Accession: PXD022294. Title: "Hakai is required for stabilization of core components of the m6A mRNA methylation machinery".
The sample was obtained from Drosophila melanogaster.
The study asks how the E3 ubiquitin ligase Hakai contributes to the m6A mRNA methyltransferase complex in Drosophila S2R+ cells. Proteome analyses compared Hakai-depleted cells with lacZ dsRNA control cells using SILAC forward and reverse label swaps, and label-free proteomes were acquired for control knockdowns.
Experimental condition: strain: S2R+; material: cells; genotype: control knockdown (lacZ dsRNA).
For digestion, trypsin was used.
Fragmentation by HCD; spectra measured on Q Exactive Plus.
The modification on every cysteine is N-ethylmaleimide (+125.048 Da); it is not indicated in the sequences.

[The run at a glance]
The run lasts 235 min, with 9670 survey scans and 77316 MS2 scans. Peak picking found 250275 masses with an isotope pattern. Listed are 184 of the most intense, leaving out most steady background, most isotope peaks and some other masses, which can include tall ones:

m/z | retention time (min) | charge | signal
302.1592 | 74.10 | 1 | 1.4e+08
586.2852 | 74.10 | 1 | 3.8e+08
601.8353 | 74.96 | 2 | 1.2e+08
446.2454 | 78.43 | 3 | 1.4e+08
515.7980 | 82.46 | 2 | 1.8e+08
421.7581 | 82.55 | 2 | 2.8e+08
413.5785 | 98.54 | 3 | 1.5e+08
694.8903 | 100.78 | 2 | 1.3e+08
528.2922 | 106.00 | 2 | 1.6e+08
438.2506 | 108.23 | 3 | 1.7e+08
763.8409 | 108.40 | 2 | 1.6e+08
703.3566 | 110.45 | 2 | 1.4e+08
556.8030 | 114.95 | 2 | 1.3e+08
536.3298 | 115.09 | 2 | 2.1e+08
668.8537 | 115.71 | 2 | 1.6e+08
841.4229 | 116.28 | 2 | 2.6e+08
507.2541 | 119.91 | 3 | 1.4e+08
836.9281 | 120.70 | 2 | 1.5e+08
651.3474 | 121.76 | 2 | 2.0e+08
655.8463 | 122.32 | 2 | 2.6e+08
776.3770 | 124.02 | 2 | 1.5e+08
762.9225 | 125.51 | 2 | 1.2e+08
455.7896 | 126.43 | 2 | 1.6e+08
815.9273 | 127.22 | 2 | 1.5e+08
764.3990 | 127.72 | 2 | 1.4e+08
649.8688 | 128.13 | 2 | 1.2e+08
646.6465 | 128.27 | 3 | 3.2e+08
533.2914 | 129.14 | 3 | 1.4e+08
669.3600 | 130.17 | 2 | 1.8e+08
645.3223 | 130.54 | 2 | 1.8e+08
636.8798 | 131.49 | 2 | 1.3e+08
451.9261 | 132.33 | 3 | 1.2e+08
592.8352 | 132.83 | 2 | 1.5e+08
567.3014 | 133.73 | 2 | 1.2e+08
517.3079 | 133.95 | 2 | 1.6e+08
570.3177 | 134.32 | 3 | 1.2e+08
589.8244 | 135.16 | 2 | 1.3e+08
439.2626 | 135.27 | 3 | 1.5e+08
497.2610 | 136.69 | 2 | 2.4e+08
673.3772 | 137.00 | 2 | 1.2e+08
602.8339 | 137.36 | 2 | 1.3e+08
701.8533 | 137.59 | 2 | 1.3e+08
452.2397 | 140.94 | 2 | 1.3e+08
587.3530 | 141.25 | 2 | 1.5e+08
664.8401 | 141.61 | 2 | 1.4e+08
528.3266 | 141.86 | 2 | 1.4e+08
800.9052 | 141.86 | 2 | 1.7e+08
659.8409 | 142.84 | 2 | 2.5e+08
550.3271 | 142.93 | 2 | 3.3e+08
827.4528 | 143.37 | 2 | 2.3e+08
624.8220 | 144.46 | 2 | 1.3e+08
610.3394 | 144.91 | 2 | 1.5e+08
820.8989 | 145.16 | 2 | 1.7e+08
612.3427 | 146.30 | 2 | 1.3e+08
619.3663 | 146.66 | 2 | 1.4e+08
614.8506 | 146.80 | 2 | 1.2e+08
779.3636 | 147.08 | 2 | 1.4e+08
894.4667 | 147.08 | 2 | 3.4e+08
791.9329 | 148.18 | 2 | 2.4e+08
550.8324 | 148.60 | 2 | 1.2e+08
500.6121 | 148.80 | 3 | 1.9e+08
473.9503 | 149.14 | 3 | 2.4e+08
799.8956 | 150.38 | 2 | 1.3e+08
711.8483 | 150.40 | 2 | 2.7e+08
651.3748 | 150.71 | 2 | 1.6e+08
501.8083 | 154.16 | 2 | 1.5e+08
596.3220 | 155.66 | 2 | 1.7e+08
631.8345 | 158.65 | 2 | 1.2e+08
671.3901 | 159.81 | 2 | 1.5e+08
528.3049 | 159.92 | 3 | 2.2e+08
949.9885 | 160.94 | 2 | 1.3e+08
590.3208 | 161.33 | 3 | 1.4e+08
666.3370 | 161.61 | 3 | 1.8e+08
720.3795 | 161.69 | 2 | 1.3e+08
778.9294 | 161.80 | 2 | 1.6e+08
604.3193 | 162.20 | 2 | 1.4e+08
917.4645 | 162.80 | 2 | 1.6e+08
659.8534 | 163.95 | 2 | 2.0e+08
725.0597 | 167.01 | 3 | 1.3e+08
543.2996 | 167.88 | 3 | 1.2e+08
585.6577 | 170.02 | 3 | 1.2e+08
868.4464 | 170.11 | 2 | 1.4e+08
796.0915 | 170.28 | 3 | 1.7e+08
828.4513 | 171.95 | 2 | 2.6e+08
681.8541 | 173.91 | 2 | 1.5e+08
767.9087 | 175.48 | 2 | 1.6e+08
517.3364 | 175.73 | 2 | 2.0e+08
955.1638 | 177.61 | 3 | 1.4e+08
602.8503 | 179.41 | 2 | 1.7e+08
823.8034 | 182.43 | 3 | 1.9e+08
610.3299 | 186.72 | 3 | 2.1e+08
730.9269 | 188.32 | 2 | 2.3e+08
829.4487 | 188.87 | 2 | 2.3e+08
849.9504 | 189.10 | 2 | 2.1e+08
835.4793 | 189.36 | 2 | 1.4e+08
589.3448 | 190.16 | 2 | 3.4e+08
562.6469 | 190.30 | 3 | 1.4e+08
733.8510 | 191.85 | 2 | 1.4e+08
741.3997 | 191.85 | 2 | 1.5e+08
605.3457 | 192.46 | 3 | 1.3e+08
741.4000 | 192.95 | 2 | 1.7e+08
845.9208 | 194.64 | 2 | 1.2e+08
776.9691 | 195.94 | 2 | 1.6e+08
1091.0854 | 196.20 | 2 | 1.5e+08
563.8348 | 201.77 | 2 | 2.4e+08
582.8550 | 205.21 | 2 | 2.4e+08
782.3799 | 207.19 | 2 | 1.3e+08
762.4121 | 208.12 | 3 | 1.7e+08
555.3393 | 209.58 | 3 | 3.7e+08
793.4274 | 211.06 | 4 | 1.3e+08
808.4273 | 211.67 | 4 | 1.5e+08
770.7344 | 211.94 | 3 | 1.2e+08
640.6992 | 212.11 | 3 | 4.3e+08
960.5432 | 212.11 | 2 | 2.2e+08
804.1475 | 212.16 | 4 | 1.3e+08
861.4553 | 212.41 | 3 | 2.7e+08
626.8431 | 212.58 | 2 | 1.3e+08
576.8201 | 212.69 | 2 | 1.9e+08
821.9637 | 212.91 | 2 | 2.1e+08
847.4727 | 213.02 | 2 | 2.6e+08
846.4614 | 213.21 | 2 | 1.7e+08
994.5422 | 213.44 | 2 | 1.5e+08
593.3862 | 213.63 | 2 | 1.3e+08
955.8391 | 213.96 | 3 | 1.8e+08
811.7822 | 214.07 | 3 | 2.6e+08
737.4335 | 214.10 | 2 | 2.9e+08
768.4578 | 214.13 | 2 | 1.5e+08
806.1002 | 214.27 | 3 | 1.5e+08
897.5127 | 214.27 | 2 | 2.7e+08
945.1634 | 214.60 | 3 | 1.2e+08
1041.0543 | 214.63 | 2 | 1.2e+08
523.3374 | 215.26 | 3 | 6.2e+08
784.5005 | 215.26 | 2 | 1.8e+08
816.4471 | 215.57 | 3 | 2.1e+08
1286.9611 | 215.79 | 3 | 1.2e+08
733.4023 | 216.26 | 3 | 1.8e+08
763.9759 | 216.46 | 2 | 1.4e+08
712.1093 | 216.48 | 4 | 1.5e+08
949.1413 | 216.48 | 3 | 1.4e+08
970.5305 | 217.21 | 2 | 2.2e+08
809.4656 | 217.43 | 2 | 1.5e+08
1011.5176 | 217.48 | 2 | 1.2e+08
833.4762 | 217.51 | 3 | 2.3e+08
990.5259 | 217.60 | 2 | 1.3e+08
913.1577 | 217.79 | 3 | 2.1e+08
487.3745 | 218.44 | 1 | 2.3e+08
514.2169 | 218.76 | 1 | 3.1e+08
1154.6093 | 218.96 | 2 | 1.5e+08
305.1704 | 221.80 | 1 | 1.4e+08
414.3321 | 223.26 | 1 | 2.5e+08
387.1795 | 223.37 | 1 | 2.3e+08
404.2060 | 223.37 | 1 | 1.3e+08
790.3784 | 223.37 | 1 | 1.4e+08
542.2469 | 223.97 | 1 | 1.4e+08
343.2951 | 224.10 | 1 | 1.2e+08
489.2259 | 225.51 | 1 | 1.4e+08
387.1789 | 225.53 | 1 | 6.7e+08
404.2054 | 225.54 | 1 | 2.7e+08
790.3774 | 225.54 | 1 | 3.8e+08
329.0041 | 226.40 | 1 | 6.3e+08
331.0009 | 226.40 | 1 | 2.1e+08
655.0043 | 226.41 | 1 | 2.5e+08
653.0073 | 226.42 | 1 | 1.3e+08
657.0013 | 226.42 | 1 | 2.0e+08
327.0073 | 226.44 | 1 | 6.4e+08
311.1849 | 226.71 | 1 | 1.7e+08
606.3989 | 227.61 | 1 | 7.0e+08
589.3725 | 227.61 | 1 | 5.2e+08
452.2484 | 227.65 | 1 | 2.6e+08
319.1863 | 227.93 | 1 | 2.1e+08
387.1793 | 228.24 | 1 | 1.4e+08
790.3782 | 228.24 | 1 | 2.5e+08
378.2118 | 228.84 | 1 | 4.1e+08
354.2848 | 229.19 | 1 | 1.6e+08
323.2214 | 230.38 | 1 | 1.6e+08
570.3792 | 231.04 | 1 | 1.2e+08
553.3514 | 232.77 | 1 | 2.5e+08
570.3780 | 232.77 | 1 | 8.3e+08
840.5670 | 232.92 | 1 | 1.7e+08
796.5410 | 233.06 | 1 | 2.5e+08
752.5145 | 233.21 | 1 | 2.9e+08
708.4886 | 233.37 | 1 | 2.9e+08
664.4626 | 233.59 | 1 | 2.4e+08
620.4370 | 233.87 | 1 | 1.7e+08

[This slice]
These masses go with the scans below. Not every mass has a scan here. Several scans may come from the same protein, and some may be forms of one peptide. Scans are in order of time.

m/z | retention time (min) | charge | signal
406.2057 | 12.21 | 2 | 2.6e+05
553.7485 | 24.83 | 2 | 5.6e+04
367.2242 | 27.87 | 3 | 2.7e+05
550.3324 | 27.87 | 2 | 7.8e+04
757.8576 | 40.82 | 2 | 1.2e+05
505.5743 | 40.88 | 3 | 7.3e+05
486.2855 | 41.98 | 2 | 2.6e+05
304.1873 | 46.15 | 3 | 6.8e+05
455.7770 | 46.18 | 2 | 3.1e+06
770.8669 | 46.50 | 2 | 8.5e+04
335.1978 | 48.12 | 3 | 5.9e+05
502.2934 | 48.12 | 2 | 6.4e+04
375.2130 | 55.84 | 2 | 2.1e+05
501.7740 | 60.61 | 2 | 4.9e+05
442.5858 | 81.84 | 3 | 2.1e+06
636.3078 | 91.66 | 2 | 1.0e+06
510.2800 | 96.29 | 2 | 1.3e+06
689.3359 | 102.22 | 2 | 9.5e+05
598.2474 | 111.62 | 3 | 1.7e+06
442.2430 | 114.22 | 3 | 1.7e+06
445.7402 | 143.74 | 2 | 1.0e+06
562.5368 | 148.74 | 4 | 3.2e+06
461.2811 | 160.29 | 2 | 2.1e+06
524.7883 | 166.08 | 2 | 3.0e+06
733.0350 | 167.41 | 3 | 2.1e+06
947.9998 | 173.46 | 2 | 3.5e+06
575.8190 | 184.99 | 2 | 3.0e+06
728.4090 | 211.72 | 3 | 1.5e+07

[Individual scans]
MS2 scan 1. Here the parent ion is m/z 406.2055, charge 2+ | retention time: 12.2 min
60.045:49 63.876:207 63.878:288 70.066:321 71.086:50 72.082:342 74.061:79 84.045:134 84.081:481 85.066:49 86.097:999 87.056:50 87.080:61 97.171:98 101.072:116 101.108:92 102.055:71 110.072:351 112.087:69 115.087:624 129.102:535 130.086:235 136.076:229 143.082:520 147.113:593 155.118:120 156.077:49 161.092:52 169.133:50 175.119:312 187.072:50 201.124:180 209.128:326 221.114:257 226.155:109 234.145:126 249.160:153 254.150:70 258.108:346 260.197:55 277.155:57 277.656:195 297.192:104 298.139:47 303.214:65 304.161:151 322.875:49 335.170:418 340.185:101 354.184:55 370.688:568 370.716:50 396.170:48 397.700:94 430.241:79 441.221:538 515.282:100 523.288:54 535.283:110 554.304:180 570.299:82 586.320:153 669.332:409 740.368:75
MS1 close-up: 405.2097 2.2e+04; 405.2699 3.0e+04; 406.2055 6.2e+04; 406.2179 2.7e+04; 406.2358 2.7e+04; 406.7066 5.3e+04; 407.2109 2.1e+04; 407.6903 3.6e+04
Assignments:
- y1 +R, 175.119
- y2 +E, 304.161
- y3 +H, 441.221
- y4 +I, 554.304
- y4++, 277.656
- y5 +D, 669.332
- y5++, 335.170
- y6 +A, 740.368
- y6++, 370.688
- b2 +AA, 143.082
- b3 +D, 258.108
- a2, 115.087
- int AD, 187.072
- imm. E-H2O, 84.045
- imm. L/I, 86.097
- imm. E, 102.055
- imm. H, 110.072
- imm. R-NH3, 112.087
Putative IDs:
1. AADIHER, 99%
Source protein: ATP-binding cassette sub-family B member 6 (Hmt-1, Q9VF20)

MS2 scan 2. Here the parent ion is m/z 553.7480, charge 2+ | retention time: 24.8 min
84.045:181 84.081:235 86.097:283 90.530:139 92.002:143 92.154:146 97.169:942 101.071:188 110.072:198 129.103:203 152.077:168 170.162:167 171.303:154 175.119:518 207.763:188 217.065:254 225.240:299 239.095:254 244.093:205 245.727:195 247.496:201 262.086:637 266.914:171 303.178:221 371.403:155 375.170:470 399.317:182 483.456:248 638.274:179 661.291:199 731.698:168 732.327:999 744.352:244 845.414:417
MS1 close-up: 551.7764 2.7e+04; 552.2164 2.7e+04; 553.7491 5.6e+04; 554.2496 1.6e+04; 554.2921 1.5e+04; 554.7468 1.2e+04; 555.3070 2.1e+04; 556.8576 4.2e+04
Assignments:
- y1 +R, 175.119
- y2 +Q, 303.178
- y5 +DNE, 661.291
- y6 +A, 732.327
- y7 +L, 845.414
- b2 +M(ox)N, 262.086
- b3 +L, 375.170
- imm. E-H2O, 84.045
- imm. L/I, 86.097
- imm. Q, 101.071
Putative IDs:
1. M(ox)NLADNEQR, 99%
Source protein: ATP-binding cassette sub-family B member 6 (Hmt-1, Q9VF20)

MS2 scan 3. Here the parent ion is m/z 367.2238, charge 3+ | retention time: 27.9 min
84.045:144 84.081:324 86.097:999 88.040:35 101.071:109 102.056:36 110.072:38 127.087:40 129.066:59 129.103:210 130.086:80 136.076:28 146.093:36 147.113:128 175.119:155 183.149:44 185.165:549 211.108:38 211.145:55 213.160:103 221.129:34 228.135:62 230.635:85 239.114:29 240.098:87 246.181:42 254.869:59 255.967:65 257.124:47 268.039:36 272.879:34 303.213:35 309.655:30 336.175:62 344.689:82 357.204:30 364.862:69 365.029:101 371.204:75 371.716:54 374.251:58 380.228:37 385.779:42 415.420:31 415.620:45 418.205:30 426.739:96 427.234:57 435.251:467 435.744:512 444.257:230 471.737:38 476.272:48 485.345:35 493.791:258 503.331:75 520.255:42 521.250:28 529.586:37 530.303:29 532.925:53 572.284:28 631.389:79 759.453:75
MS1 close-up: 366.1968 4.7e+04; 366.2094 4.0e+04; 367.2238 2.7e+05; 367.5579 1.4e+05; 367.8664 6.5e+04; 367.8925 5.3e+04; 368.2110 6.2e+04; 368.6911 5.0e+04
Assignments:
- y1 +K, 147.113
- y2 +R, 303.213
- y4 +SL, 503.331
- y5 +Q, 631.389
- y6 +Q, 759.453
- y6++, 380.228
- y7++ +Q, 444.257
- y8++ +V, 493.791
- b2 +LV, 213.160
- y1-H2O, 129.103
- y1-NH3, 130.086
- y6-NH3++, 371.716
- y7-H2O++, 435.251
- y7-NH3++, 435.744
- a2, 185.165
- int VQ, 228.135
- int QQ, 257.124
- imm. Q-NH3, 84.045
- imm. K-NH3, 84.081
- imm. L/I, 86.097
- imm. Q, 101.071
Putative IDs:
1. LVQQQSLRK, 99%
Source protein: ATP-binding cassette sub-family B member 6 (Hmt-1, Q9VF20)

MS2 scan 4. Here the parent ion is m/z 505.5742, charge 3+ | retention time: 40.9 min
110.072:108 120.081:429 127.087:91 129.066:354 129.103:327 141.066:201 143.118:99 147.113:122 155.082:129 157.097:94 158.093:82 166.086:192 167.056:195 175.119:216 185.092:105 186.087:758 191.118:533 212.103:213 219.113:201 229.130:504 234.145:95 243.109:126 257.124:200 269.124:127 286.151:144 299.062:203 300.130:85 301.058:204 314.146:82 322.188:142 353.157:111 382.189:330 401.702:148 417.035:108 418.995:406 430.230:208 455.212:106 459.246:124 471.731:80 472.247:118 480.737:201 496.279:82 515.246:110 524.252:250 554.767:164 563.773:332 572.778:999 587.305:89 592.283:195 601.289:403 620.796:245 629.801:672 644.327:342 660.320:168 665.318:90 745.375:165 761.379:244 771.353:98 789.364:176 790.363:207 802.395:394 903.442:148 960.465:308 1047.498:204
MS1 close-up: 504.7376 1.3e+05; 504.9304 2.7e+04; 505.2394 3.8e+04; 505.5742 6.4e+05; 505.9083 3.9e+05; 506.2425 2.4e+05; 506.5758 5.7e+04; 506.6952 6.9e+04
Assignments:
- y1 +R, 175.119
- y2 +F, 322.188
- y3 +H, 459.246
- y5 +GA, 587.305
- y6 +G, 644.327
- y7 +T, 745.375
- y8 +G, 802.395
- y8++, 401.702
- y9 +T, 903.442
- y10 +G, 960.465
- y10++, 480.737
- y11 +S, 1047.498
- y11++, 524.252
- y12++ +P, 572.778
- y13++ +G, 601.289
- y14++ +G, 629.801
- y15++ +A, 665.318
- b2 +AG, 129.066
- b3 +G, 186.087
- b4 +A, 257.124
- b5 +G, 314.146
- y10-H2O++, 471.731
- y11-H2O++, 515.246
- y12-H2O++, 563.773
- y13-H2O++, 592.283
- y14-H2O++, 620.796
- b6-H2O, 353.157
- a3, 158.093
- a4, 229.130
- a5, 286.151
- int GP-CO, 127.087
- int GP, 155.082
- int PS-CO, 157.097
- int PS, 185.092
- int GGP, 212.103
- int GGAG, 243.109
- imm. H, 110.072
- imm. F, 120.081
Putative IDs:
1. AGGAGGPSGTGTGGAHFR, 99%
Source protein: ATP-binding cassette sub-family B member 6 (Hmt-1, Q9VF20)

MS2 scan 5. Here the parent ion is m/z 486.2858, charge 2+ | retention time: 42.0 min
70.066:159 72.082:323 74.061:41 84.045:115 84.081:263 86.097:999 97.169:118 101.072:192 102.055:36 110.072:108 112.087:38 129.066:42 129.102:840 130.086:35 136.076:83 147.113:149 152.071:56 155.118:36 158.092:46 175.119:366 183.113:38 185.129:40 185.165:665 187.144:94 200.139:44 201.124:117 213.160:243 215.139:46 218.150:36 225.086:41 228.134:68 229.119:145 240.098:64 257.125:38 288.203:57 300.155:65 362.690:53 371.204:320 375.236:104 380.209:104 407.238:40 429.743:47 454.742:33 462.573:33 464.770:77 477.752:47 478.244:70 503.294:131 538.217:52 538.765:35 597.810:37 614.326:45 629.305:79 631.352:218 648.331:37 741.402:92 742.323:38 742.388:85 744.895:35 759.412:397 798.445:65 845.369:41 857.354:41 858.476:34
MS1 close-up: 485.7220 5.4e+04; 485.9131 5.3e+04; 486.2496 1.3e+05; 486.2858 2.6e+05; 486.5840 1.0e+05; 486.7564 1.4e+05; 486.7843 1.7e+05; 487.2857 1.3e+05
Relative to scan 3, the neutral mass is about 128.09 Da lighter. The peaks in common include scan 3's b2. Shifted by that mass, divided by the ion's charge: scan 3's y2 to 175.119 (y1 here), y4 to 375.236 (y3 here), y5 to 503.294 (y4 here), y6 to 631.352 (y5 here), y7++ to 380.209 (y6++ here).
Assignments:
- y1 +R, 175.119
- y2 +L, 288.203
- y3 +S, 375.236
- y4 +Q, 503.294
- y5 +Q, 631.352
- y6 +Q, 759.412
- y6++, 380.209
- y7 +V, 858.476
- y7++, 429.743
- b2 +LV, 213.160
- y1-NH3, 158.092
- y5-NH3, 614.326
- y6-H2O, 741.402
- y6-NH3, 742.388
- y6-H2O++, 371.204
- a2, 185.165
- int SL-H2O, 183.113
- int VQ-CO, 200.139
- int SL, 201.124
- int VQ, 228.134
- int QQ, 257.125
- imm. V, 72.082
- imm. Q-NH3, 84.045
- imm. L/I, 86.097
- imm. Q, 101.072
- imm. R-NH3, 112.087
Putative IDs:
1. LVQQQSLR, 99%
Source protein: ATP-binding cassette sub-family B member 6 (Hmt-1, Q9VF20)

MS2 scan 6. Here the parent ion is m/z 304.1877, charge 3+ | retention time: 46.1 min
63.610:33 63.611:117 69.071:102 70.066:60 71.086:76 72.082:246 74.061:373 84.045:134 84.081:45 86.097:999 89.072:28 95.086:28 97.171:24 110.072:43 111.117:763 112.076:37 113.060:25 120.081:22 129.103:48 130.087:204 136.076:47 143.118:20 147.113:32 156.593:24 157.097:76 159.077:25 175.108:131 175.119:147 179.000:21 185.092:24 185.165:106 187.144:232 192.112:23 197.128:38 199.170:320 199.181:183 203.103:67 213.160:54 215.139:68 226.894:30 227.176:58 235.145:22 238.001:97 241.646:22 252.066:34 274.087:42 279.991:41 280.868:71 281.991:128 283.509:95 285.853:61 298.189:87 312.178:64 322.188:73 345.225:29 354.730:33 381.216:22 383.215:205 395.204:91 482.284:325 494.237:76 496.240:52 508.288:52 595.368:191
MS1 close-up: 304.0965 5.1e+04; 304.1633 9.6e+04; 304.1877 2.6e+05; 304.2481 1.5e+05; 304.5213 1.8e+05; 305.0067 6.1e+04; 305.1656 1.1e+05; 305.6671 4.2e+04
Assignments:
- y1 +R, 175.119
- y2 +H, 312.178
- y2++, 156.593
- y3 +A, 383.215
- y3++, 192.112
- y4 +V, 482.284
- y4++, 241.646
- y5 +I, 595.368
- y5++, 298.189
- y6++ +I, 354.730
- b2 +TT, 203.103
- b2-H2O, 185.092
- a1, 74.061
- a2, 175.108
- int IV-CO, 185.165
- int TI-CO, 187.144
- int TI-H2O, 197.128
- int II-CO, 199.181
- int IV, 213.160
- int TI, 215.139
- int II, 227.176
- imm. V, 72.082
- imm. L/I, 86.097
- imm. H, 110.072
Putative IDs:
1. TTIIVAHR, 99%
Source protein: ATP-binding cassette sub-family B member 6 (Hmt-1, Q9VF20)

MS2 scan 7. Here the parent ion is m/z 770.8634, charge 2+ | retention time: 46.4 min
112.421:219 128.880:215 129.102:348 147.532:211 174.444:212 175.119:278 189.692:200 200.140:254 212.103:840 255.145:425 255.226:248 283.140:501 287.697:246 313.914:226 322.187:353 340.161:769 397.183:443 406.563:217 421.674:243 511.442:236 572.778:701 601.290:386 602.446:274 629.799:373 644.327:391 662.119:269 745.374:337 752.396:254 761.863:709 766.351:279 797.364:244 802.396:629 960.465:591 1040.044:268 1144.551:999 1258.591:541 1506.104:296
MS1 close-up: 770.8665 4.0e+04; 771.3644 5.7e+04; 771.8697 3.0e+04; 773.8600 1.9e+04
Compared with scan 4, the neutral mass is about 26.01 Da heavier. Recurring here: scan 4's y2, y6, y7, y8, y10, y12++, y13++ and y14++. Shifted by that mass: scan 4's b3 to 212.103, b4 to 283.140, b5 to 340.161.
Assignments:
- y1 +R, 175.119
- y2 +F, 322.187
- y6, 644.327
- y7 +T, 745.374
- y8 +G, 802.396
- y10 +GT, 960.465
- y12 +PS, 1144.551
- y12++, 572.778
- y13++ +G, 601.290
- y14 +G, 1258.591
- y14++, 629.799
- b3 +(+26)-AGG, 212.103
- b4 +A, 283.140
- b5 +G, 340.161
- b6 +G, 397.183
- a4, 255.145
- precursor-H2O++, 761.863
Putative IDs:
1. (+26)-AGGAGGPSGTGTGGAHFR, 90%
Source protein: ATP-binding cassette sub-family B member 6 (Hmt-1, Q9VF20)

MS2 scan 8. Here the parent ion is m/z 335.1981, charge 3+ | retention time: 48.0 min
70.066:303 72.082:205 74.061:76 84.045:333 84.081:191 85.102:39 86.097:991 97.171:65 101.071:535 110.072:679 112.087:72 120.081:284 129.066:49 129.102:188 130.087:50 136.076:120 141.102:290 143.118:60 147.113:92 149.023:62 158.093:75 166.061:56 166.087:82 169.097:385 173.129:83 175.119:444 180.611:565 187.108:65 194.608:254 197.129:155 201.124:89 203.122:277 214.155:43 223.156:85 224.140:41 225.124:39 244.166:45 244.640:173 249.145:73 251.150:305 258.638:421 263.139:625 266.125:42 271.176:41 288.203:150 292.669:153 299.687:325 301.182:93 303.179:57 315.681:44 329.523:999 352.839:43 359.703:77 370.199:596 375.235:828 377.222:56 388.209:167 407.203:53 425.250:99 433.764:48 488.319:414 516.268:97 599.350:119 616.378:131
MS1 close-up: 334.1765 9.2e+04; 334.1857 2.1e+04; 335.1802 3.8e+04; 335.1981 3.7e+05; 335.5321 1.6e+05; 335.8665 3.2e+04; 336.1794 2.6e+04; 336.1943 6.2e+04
Assignments:
- y1 +R, 175.119
- y2 +L, 288.203
- y3 +S, 375.235
- y4 +L, 488.319
- y5 +Q, 616.378
- y6++ +H, 377.222
- y7++ +L, 433.764
- b2 +HL, 251.150
- b3 +H, 388.209
- b3++, 194.608
- b4 +Q, 516.268
- b4++, 258.638
- y1-NH3, 158.093
- y2-NH3, 271.176
- y5-NH3, 599.350
- y5-H2O++, 299.687
- y7-NH3++, 425.250
- b3-H2O, 370.199
- a2, 223.156
- precursor-NH3+++, 329.523
- int LS-CO, 173.129
- int LS, 201.124
- int HQ, 266.125
- imm. Q-NH3, 84.045
- imm. L/I, 86.097
- imm. Q, 101.071
- imm. H, 110.072
- imm. R-NH3, 112.087
Putative IDs:
1. HLHQLSLR, 99%
Source protein: ATP-binding cassette sub-family B member 6 (Hmt-1, Q9VF20)

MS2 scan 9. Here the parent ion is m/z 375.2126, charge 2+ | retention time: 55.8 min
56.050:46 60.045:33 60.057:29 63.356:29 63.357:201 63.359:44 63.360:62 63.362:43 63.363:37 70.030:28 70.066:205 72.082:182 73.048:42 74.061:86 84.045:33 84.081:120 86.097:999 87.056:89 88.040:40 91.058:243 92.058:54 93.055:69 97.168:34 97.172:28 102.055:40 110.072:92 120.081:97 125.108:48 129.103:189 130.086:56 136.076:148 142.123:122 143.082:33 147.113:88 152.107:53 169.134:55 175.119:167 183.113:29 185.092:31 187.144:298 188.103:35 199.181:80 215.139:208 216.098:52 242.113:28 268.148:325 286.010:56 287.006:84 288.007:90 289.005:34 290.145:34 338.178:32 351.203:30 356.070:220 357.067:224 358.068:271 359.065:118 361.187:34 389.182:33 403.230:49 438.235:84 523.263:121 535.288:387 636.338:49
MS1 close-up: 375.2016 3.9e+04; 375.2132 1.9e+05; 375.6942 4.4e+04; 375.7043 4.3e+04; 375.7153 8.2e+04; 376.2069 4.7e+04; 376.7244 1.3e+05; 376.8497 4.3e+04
Assignments:
- y1 +K, 147.113
- y3 +GF, 351.203
- y4 +S, 438.235
- y5 +P, 535.288
- y5++, 268.148
- y6 +T, 636.338
- b2 +LT, 215.139
- y1-H2O, 129.103
- y1-NH3, 130.086
- a2, 187.144
- int PS, 185.092
- int PSG, 242.113
- int PSGF, 389.182
- imm. S, 60.045
- imm. P, 70.066
- imm. T, 74.061
- imm. K-NH3, 84.081
- imm. L/I, 86.097
- imm. F, 120.081
Putative IDs:
1. LTPSGFK, 99%
Source protein: GPI mannosyltransferase 2 (PIG-V, Q9V7W1)

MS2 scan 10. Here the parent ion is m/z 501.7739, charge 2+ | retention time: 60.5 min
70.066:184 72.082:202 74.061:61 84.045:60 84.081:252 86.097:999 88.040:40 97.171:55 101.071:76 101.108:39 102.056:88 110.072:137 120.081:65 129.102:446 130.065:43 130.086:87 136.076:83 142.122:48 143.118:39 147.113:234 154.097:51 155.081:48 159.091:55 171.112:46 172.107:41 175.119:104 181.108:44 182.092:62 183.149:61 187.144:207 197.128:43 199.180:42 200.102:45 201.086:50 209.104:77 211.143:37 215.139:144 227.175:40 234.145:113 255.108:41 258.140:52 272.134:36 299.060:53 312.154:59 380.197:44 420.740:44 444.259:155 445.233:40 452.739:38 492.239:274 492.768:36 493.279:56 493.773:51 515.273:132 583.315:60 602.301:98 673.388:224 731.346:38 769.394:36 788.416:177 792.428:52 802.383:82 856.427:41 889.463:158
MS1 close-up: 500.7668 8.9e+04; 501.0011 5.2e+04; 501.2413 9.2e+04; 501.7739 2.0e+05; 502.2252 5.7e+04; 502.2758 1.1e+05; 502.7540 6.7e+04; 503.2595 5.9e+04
Assignments:
- y1 +K, 147.113
- y2 +S, 234.145
- y6, 673.388
- y7 +D, 788.416
- y8 +T, 889.463
- y8++, 445.233
- b2 +IT, 215.139
- y1-H2O, 129.102
- y1-NH3, 130.086
- b2-H2O, 197.128
- b3-H2O, 312.154
- a2, 187.144
- precursor-H2O++, 492.768
- imm. P, 70.066
- imm. T, 74.061
- imm. Q-NH3, 84.045
- imm. K-NH3, 84.081
- imm. L/I, 86.097
- imm. D, 88.040
- imm. Q, 101.071
- imm. K, 101.108
Putative IDs:
1. ITDPTQISK, 90%
Source protein: ATP-binding cassette sub-family B member 6 (Hmt-1, Q9VF20)

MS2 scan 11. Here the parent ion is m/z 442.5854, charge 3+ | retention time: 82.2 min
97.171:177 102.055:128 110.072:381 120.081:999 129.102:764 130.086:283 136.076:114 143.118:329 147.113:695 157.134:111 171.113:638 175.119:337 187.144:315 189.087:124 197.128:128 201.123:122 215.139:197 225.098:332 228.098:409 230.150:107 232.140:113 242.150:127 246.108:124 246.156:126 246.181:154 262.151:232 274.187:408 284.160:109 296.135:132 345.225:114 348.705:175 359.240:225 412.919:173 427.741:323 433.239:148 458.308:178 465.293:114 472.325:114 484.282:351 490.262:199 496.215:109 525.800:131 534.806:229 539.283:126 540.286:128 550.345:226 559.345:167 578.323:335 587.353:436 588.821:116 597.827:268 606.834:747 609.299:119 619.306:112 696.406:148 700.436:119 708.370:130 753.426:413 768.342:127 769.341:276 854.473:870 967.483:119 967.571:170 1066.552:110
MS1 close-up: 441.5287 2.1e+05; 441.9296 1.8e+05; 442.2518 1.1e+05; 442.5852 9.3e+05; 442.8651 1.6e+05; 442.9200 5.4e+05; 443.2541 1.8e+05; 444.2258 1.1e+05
Assignments:
- y1 +K, 147.113
- y2 +V, 246.181
- y5 +AEL, 559.345
- y6 +H, 696.406
- y6++, 348.705
- y7 +G, 753.426
- y8 +T, 854.473
- y8++, 427.741
- y9++ +I, 484.282
- y10++ +T, 534.806
- y11++ +S, 578.323
- y12++ +G, 606.834
- b2 +LG, 171.113
- b10, 967.483
- y1-H2O, 129.102
- y1-NH3, 130.086
- y10-H2O++, 525.800
- y12-H2O++, 597.827
- a2, 143.118
- a3, 230.150
- int TI-CO, 187.144
- int ST, 189.087
- int TI-H2O, 197.128
- int TI, 215.139
- int GST-H2O, 228.098
- int GST, 246.108
- int TGH, 296.135
- imm. E, 102.055
- imm. H, 110.072
Putative IDs:
1. LGSTITGHAELVK, 99%
Source protein: Apoptosis inhibitor 5 homolog (cass, Q9V431)

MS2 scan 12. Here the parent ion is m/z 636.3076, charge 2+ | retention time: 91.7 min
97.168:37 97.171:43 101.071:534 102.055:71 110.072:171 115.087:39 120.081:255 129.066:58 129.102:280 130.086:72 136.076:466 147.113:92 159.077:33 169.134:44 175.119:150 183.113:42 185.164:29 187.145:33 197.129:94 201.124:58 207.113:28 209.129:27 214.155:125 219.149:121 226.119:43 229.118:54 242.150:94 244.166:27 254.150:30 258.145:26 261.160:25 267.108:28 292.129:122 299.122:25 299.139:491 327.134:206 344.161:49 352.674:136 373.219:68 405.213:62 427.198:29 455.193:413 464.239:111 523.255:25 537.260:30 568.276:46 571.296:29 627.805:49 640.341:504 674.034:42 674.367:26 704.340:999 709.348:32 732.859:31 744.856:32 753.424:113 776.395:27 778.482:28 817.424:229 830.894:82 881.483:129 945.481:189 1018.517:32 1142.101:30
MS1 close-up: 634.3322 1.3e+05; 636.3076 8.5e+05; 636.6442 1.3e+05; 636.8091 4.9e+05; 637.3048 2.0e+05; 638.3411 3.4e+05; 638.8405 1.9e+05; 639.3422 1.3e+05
Assignments:
- y1 +R, 175.119
- y3 +PT, 373.219
- y6 +PSM(ox), 704.340
- y6++, 352.674
- y7 +L, 817.424
- y8 +Q, 945.481
- b2 +YY, 327.134
- b3 +Q, 455.193
- b4 +L, 568.276
- y6-CH4SO, 640.341
- y6-NH3++, 344.161
- y7-CH4SO, 753.424
- y8-CH4SO, 881.483
- y8-H2O++, 464.239
- a2, 299.139
- a3, 427.198
- int QL-CO, 214.155
- int QL, 242.150
- int YQ, 292.129
- int YQL, 405.213
- imm. Q, 101.071
- imm. Y, 136.076
Putative IDs:
1. YYQLPSM(ox)PTR, 99%
Source protein: ATP-binding cassette sub-family B member 6 (Hmt-1, Q9VF20)

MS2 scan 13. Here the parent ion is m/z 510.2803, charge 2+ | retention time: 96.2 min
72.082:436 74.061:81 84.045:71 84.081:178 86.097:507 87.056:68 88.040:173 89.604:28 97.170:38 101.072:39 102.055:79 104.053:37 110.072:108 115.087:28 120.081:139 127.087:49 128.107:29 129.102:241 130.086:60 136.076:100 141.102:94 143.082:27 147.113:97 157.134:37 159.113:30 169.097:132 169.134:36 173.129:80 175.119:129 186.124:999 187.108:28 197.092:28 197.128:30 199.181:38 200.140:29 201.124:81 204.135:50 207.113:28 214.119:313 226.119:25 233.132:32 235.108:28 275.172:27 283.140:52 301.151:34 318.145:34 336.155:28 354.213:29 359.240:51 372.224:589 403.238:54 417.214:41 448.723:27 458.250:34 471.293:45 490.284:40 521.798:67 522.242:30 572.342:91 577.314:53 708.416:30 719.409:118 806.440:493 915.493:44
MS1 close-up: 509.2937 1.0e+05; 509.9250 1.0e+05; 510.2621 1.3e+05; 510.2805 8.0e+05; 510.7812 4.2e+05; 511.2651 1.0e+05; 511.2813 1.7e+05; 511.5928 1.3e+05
Assignments:
- y1 +K, 147.113
- y2 +G, 204.135
- y3 +A, 275.172
- y4 +P, 372.224
- y5 +V, 471.293
- y6 +T, 572.342
- y7 +F, 719.409
- y8 +S, 806.440
- b2 +NV, 214.119
- b3 +S, 301.151
- y1-H2O, 129.102
- y1-NH3, 130.086
- y2-NH3, 187.108
- y4-H2O, 354.213
- b2-NH3, 197.092
- b3-H2O, 283.140
- a1, 87.056
- a2, 186.124
- int PA-CO, 141.102
- int PA, 169.097
- int VP-CO, 169.134
- int TV-CO, 173.129
- int VP, 197.128
- int TV, 201.124
- int SF-CO, 207.113
- int PAG, 226.119
- int SF, 235.108
- int SFT-H2O, 318.145
- int SFT, 336.155
- imm. V, 72.082
- imm. T, 74.061
- imm. K-NH3, 84.081
- imm. F, 120.081
Putative IDs:
1. NVSFTVPAGK, 99%
Source protein: ATP-binding cassette sub-family B member 6 (Hmt-1, Q9VF20)

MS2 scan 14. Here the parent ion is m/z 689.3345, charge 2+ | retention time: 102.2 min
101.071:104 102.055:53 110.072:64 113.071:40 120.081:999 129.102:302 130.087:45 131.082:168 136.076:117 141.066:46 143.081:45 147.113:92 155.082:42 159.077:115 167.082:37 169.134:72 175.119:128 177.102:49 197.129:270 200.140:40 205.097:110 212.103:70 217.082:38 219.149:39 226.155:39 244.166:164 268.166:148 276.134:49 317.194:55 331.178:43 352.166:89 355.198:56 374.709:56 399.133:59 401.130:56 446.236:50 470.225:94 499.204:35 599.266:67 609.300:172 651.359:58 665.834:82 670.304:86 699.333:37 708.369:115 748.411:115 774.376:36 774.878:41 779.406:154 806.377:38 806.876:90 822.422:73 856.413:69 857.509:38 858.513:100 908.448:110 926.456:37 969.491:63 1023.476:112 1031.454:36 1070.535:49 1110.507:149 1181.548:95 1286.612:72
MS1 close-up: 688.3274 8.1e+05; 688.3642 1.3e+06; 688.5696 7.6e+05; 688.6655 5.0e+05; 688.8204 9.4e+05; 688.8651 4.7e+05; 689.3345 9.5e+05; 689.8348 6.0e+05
Assignments:
- y1 +R, 175.119
- y3 +AA, 317.194
- y4 +E, 446.236
- y5 +Y, 609.300
- y6 +V, 708.369
- y7 +A, 779.406
- y8 +E, 908.448
- y9 +D, 1023.476
- y10 +S, 1110.507
- y11 +A, 1181.548
- b2 +(+26)-LG, 197.129
- b3 +A, 268.166
- b4 +S, 355.198
- b5 +D, 470.225
- b6 +E, 599.266
- b7 +A, 670.304
- a2, 169.134
- imm. E, 102.055
- imm. Y, 136.076
Putative IDs:
1. (+26)-LGASDEAVYEAAR, 90%
Source protein: ATP-binding cassette sub-family B member 6 (Hmt-1, Q9VF20)

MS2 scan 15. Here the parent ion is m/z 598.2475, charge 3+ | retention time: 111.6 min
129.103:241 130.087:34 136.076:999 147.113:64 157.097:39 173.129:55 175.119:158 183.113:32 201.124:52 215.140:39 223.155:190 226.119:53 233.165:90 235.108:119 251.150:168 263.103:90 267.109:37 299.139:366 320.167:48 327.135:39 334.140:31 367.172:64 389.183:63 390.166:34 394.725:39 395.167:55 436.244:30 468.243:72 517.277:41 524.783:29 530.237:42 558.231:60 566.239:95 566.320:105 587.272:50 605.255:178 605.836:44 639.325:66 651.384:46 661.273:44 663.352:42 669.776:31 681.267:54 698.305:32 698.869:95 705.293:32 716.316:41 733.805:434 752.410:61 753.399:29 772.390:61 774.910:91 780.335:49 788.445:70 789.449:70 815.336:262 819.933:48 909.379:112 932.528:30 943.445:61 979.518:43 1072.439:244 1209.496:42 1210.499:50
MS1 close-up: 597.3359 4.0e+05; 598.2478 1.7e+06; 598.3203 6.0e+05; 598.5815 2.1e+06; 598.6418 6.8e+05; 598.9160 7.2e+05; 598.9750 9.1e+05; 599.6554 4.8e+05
Assignments:
- y1 +R, 175.119
- y3 +CY, 566.239
- y4 +D, 681.267
- y5 +V, 780.335
- y6 +E, 909.379
- y7 +Y, 1072.439
- y8 +H, 1209.496
- y8++, 605.255
- y9++ +E, 669.776
- y10++ +A, 705.293
- y11++ +G, 733.805
- y12++ +Y, 815.336
- b2 +YY, 327.135
- a2, 299.139
- int EH, 267.109
- int GAEH, 395.167
- imm. Y, 136.076
- y8 isotope, 1210.499
Putative IDs:
1. YYGAEHYEVDCYR, 99%
Source protein: ATP-binding cassette sub-family B member 6 (Hmt-1, Q9VF20)

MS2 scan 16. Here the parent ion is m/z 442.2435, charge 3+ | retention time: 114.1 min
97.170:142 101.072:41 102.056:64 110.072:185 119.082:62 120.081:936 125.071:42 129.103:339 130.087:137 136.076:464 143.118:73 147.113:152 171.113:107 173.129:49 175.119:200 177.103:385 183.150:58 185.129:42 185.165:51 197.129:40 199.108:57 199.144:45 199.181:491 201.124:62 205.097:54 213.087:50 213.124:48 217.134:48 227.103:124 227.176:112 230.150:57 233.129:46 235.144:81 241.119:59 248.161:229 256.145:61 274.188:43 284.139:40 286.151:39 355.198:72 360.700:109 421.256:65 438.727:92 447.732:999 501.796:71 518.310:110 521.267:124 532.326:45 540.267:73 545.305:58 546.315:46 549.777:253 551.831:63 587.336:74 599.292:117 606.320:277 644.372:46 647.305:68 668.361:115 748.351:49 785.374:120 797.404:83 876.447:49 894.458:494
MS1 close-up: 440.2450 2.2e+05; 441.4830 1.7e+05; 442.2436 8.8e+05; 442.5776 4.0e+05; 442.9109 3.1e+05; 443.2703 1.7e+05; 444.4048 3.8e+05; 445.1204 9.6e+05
Assignments:
- y1 +K, 147.113
- y2 +T, 248.161
- y4 +YE, 540.267
- y5 +K, 668.361
- y6 +E, 797.404
- y7 +P, 894.458
- y7++, 447.732
- y8++ +F, 521.267
- y9++ +G, 549.777
- y10++ +L, 606.320
- b2 +IL, 227.176
- y1-H2O, 129.103
- y1-NH3, 130.087
- y2-H2O, 230.150
- y7-H2O, 876.447
- y7-H2O++, 438.727
- a2, 199.181
- int LG-CO, 143.118
- int LG, 171.113
- int GF-CO, 177.103
- int PE-CO, 199.108
- int GF, 205.097
- int PE, 227.103
- int PEK, 355.198
- int PEKYE, 647.305
- int PEKYET, 748.351
- imm. E, 102.056
- imm. F, 120.081
- imm. Y, 136.076
Putative IDs:
1. ILGFPEKYETK, 99%
Source protein: ATP-binding cassette sub-family B member 6 (Hmt-1, Q9VF20)

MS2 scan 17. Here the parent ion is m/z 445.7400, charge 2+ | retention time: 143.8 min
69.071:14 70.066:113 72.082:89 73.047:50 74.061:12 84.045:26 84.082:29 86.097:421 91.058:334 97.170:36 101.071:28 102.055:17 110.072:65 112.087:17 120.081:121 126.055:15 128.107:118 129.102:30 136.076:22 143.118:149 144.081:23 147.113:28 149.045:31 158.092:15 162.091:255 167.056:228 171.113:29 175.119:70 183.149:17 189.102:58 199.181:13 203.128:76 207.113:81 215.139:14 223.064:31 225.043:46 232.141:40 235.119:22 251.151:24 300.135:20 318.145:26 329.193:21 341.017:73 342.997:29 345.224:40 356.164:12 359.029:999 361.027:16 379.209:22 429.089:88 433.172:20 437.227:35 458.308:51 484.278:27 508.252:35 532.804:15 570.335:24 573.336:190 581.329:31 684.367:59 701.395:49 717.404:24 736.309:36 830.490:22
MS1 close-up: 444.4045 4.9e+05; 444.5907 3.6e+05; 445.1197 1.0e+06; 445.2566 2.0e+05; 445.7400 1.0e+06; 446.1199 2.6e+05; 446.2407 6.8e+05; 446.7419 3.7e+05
Assignments: none made
Putative IDs: no confident match

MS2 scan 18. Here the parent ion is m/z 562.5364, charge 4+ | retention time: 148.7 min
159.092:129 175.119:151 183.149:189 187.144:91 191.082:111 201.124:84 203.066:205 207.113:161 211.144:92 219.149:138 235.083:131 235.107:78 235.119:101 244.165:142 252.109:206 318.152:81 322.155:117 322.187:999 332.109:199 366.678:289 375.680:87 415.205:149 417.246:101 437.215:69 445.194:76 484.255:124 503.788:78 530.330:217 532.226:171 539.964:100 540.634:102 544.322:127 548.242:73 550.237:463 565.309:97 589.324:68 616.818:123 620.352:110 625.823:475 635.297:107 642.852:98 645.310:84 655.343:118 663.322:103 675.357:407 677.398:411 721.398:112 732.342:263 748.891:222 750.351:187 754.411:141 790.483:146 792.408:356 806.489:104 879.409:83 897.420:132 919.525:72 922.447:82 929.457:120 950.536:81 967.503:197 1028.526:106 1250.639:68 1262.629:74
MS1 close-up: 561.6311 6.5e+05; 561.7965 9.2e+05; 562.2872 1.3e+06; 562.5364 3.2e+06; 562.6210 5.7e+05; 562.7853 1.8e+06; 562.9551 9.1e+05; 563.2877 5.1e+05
Assignments:
- y1 +R, 175.119
- y2 +F, 322.187
- y3 +D, 437.215
- y4 +K, 565.309
- y6 +KL, 806.489
- y8++ +AE, 503.788
- y10 +ED, 1250.639
- y10++, 625.823
- y11++ +V, 675.357
- y12++ +F, 748.891
- y13++ +S, 792.408
- b2 +NH, 252.109
- b5 +PNS, 550.237
- b6 +L, 663.322
- b7 +S, 750.351
- b7++, 375.680
- b8 +F, 897.420
- y10-H2O++, 616.818
- b2-NH3, 235.083
- b4-H2O, 445.194
- b5-H2O, 532.226
- b6-H2O, 645.310
- b7-H2O, 732.342
- b7-H2O++, 366.678
- b8-H2O, 879.409
- int SL, 201.124
- int SF-CO, 207.113
- int SF, 235.107
- int HP, 235.119
Putative IDs:
1. NHPNSLSFVEDAEKLKDFR picked at isotope +1, 99%
Source protein: Apoptosis inhibitor 5 homolog (cass, Q9V431)

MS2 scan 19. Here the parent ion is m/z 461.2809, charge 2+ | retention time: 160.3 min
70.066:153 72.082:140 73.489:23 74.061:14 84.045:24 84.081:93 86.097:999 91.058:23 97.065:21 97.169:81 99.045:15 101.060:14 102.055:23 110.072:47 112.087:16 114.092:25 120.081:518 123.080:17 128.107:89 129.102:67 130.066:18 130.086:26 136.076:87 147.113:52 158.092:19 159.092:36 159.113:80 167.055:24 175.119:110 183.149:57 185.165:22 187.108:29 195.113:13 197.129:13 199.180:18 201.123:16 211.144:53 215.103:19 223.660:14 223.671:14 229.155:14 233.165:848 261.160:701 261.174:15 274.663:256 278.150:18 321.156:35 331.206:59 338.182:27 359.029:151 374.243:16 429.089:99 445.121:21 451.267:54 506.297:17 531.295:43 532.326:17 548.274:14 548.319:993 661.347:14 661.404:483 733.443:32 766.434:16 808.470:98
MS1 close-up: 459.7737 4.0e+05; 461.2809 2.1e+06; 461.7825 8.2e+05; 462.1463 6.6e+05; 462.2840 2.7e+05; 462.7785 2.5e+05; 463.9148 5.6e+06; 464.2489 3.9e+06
Assignments:
- y1 +R, 175.119
- y2 +Y, 338.182
- y3 +I, 451.267
- y4 +P, 548.319
- y4++, 274.663
- y5 +L, 661.404
- y5++, 331.206
- y6 +F, 808.470
- b2 +LF, 261.160
- b3 +L, 374.243
- y1-NH3, 158.092
- y2-NH3, 321.156
- y4-NH3, 531.295
- a2, 233.165
- int LP-CO, 183.149
- int LP, 211.144
- imm. P, 70.066
- imm. L/I, 86.097
- imm. R-NH3, 112.087
- imm. F, 120.081
- imm. Y, 136.076
Putative IDs:
1. LFLPIYR, 99%
Source protein: ATP-binding cassette sub-family B member 6 (Hmt-1, Q9VF20)

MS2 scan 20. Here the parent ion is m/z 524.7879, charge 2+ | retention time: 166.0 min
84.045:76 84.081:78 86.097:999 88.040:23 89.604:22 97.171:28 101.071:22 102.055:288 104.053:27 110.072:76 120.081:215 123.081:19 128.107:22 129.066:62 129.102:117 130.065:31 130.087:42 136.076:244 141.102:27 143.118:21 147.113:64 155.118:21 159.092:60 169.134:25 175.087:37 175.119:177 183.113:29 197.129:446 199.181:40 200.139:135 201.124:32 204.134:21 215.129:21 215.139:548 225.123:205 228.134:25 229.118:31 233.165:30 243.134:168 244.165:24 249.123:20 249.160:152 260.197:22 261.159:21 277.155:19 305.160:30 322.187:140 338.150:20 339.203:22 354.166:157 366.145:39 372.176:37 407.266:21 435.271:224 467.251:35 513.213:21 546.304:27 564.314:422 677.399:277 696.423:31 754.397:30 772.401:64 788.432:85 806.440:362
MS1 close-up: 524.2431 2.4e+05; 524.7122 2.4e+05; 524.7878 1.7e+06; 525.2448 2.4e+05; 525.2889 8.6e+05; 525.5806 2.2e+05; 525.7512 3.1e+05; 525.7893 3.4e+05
Assignments:
- y1 +R, 175.119
- y2 +F, 322.187
- y3 +L, 435.271
- y4 +E, 564.314
- y5 +I, 677.399
- y5++, 339.203
- y6 +E, 806.440
- b2 +EI, 243.134
- b3 +E, 372.176
- y2-NH3, 305.160
- y4-H2O, 546.304
- y6-H2O, 788.432
- b2-H2O, 225.123
- b3-H2O, 354.166
- b4-H2O, 467.251
- a1, 102.055
- a2, 215.139
- int LF-CO, 233.165
- int LF, 261.159
- imm. E-H2O, 84.045
- imm. L/I, 86.097
- imm. F, 120.081
Putative IDs:
1. EIEIELFR, 99%
Source protein: ATP-binding cassette sub-family B member 6 (Hmt-1, Q9VF20)

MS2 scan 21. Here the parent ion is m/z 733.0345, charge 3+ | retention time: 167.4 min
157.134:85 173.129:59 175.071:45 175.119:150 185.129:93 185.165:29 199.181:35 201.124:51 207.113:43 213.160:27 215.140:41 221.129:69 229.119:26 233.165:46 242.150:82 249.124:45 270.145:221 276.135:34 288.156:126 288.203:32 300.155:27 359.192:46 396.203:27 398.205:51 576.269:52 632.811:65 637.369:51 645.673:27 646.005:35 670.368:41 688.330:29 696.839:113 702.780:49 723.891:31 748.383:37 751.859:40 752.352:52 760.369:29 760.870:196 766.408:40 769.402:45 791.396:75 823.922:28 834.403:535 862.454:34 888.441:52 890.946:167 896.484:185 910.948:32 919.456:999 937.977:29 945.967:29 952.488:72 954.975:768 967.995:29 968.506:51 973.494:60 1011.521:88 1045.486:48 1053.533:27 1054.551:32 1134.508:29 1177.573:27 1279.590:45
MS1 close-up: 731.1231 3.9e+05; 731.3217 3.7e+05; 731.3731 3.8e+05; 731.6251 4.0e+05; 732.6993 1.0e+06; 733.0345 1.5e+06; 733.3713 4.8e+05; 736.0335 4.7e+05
Assignments:
- y1 +R, 175.119
- y6, 791.396
- y6++, 396.203
- y10++, 576.269
- y11++ +I, 632.811
- y12++ +Q, 696.839
- y13++ +Q, 760.870
- y14++ +F, 834.403
- y15++ +L, 890.946
- y16++ +G, 919.456
- y17++ +A, 954.975
- y18++ +I, 1011.521
- b2 +SS, 175.071
- b3 +I, 288.156
- b4 +A, 359.192
- y10-NH3, 1134.508
- y12-NH3++, 688.330
- y13-H2O++, 751.859
- y13-NH3++, 752.352
- y16-NH3++, 910.948
- y17-H2O++, 945.967
- b3-H2O, 270.145
- b5-H2O, 398.205
- int IA-CO, 157.134
- int SI-CO, 173.129
- int IA, 185.129
- int SI, 201.124
- int QI, 242.150
- int FQ, 276.135
Putative IDs:
1. SSIAGLFQQISTGDETTRER picked at isotope +1, 99%
Source protein: Apoptosis inhibitor 5 homolog (cass, Q9V431)

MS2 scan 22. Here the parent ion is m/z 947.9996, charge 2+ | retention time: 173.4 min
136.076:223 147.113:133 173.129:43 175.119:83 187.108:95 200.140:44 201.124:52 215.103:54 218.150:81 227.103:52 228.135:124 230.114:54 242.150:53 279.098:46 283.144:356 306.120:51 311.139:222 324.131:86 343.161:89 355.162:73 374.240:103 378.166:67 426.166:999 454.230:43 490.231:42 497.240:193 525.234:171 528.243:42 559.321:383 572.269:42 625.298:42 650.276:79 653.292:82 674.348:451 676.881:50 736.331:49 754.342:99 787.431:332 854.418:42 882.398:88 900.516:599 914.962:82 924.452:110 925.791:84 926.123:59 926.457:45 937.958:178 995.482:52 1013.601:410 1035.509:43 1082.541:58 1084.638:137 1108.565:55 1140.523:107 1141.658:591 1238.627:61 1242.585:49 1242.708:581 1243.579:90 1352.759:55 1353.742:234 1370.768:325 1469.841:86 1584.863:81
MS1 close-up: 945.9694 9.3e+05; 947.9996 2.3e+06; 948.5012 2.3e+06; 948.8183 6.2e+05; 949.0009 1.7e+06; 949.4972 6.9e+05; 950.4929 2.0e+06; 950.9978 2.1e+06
Assignments:
- y1 +K, 147.113
- y3 +NI, 374.240
- y5 +GQ, 559.321
- y6 +D, 674.348
- y7 +I, 787.431
- y8 +L, 900.516
- y9 +I, 1013.601
- y10 +A, 1084.638
- y11 +G, 1141.658
- y12 +T, 1242.708
- y13 +Q, 1370.768
- y14 +V, 1469.841
- y15 +D, 1584.863
- b2 +FY, 311.139
- b3 +D, 426.166
- b4 +V, 525.234
- b5 +Q, 653.292
- b6 +T, 754.342
- b8 +GA, 882.398
- b9 +I, 995.482
- b10 +L, 1108.565
- y13-H2O, 1352.759
- y13-NH3, 1353.742
- y13-H2O++, 676.881
- b6-H2O, 736.331
- a2, 283.144
- a4, 497.240
- a5, 625.298
- int DV-CO, 187.108
- int VQ-CO, 200.140
- int DV, 215.103
- int VQ, 228.135
- int QT, 230.114
- int GAI, 242.150
- int YD, 279.098
- int DVQ, 343.161
- int YDV, 378.166
- imm. Y, 136.076
Putative IDs:
1. FYDVQTGAILIDGQNIK, 99%
Source protein: ATP-binding cassette sub-family B member 6 (Hmt-1, Q9VF20)

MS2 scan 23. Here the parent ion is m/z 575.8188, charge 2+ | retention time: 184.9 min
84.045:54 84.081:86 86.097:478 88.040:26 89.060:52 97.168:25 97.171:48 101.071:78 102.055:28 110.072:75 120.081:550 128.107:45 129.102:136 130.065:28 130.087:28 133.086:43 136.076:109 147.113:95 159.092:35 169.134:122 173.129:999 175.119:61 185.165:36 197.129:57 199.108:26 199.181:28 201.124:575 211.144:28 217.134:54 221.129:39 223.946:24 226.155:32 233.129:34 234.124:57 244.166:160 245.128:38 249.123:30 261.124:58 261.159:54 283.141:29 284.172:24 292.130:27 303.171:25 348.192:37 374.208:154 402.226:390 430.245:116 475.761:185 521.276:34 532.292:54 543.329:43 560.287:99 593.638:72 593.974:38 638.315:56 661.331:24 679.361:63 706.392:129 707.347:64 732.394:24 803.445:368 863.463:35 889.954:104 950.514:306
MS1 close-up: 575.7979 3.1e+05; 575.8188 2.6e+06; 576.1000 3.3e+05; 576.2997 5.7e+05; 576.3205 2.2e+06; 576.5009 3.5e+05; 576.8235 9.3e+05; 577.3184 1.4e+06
Assignments:
- y1 +K, 147.113
- y2 +P, 244.166
- y3 +W, 430.245
- y4 +L, 543.329
- y5 +Y, 706.392
- y6 +P, 803.445
- y6++, 402.226
- y7 +F, 950.514
- y7++, 475.761
- b2 +TV, 201.124
- b3 +F, 348.192
- y1-H2O, 129.102
- y1-NH3, 130.087
- y2-H2O, 226.155
- a2, 173.129
- int FP-CO, 217.134
- int PY-CO, 233.129
- int FP, 245.128
- int PY, 261.124
- int PYL, 374.208
- int FPYL, 521.276
- int PYLW, 560.287
- imm. K-NH3, 84.081
- imm. L/I, 86.097
- imm. F, 120.081
- imm. Y, 136.076
- imm. W, 159.092
Putative IDs:
1. TVFPYLWPK, 99%
Source protein: ATP-binding cassette sub-family B member 6 (Hmt-1, Q9VF20)

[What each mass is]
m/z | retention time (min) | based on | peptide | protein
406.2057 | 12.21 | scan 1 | AADIHER | Hmt-1
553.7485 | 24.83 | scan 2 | M(ox)NLADNEQR | Hmt-1
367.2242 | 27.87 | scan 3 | LVQQQSLRK | Hmt-1
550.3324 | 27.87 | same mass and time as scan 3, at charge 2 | LVQQQSLRK | Hmt-1
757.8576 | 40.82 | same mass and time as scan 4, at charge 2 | AGGAGGPSGTGTGGAHFR | Hmt-1
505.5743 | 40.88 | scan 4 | AGGAGGPSGTGTGGAHFR | Hmt-1
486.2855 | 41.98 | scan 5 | LVQQQSLR | Hmt-1
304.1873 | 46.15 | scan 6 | TTIIVAHR | Hmt-1
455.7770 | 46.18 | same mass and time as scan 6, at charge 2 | TTIIVAHR | Hmt-1
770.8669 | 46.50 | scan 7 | (+26)-AGGAGGPSGTGTGGAHFR | Hmt-1
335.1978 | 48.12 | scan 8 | HLHQLSLR | Hmt-1
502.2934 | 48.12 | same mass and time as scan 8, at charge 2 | HLHQLSLR | Hmt-1
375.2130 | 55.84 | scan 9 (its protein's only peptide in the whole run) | LTPSGFK | PIG-V (rests on one peptide)
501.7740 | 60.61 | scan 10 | ITDPTQISK | Hmt-1
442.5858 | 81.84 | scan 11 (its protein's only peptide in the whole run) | LGSTITGHAELVK | cass (rests on one peptide)
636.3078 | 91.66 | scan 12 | YYQLPSM(ox)PTR | Hmt-1
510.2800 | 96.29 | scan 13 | NVSFTVPAGK | Hmt-1
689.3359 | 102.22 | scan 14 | (+26)-LGASDEAVYEAAR | Hmt-1
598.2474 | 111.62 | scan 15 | YYGAEHYEVDCYR | Hmt-1
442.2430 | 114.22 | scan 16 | ILGFPEKYETK | Hmt-1
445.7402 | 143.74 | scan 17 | unlabelled | -
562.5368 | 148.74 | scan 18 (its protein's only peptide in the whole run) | NHPNSLSFVEDAEKLKDFR picked at isotope +1 | cass (rests on one peptide)
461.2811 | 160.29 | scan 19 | LFLPIYR | Hmt-1
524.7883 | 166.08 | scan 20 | EIEIELFR | Hmt-1
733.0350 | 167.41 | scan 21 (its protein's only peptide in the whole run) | SSIAGLFQQISTGDETTRER picked at isotope +1 | cass (rests on one peptide)
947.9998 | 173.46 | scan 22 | FYDVQTGAILIDGQNIK | Hmt-1
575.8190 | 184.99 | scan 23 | TVFPYLWPK | Hmt-1
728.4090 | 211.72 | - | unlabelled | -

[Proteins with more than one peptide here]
- Scans 1, 2, 3, 4, 5, 6, 7, 8, 10, 12, 13, 14, 15, 16, 19, 20, 22 and 23: 17 peptides of ATP-binding cassette sub-family B member 6 (Hmt-1, Q9VF20). These scans cover residues 54-62, 123-132, 234-242, 266-272, 329-344, 427-435, 450-462, 594-603, 625-650, 675-705, 763-770 and 840-857 of its 866 residues.
- Scans 11, 18 and 21: 3 peptides of Apoptosis inhibitor 5 homolog (cass, Q9V431). These scans cover residues 133-152, 205-217 and 360-378 of its 536 residues.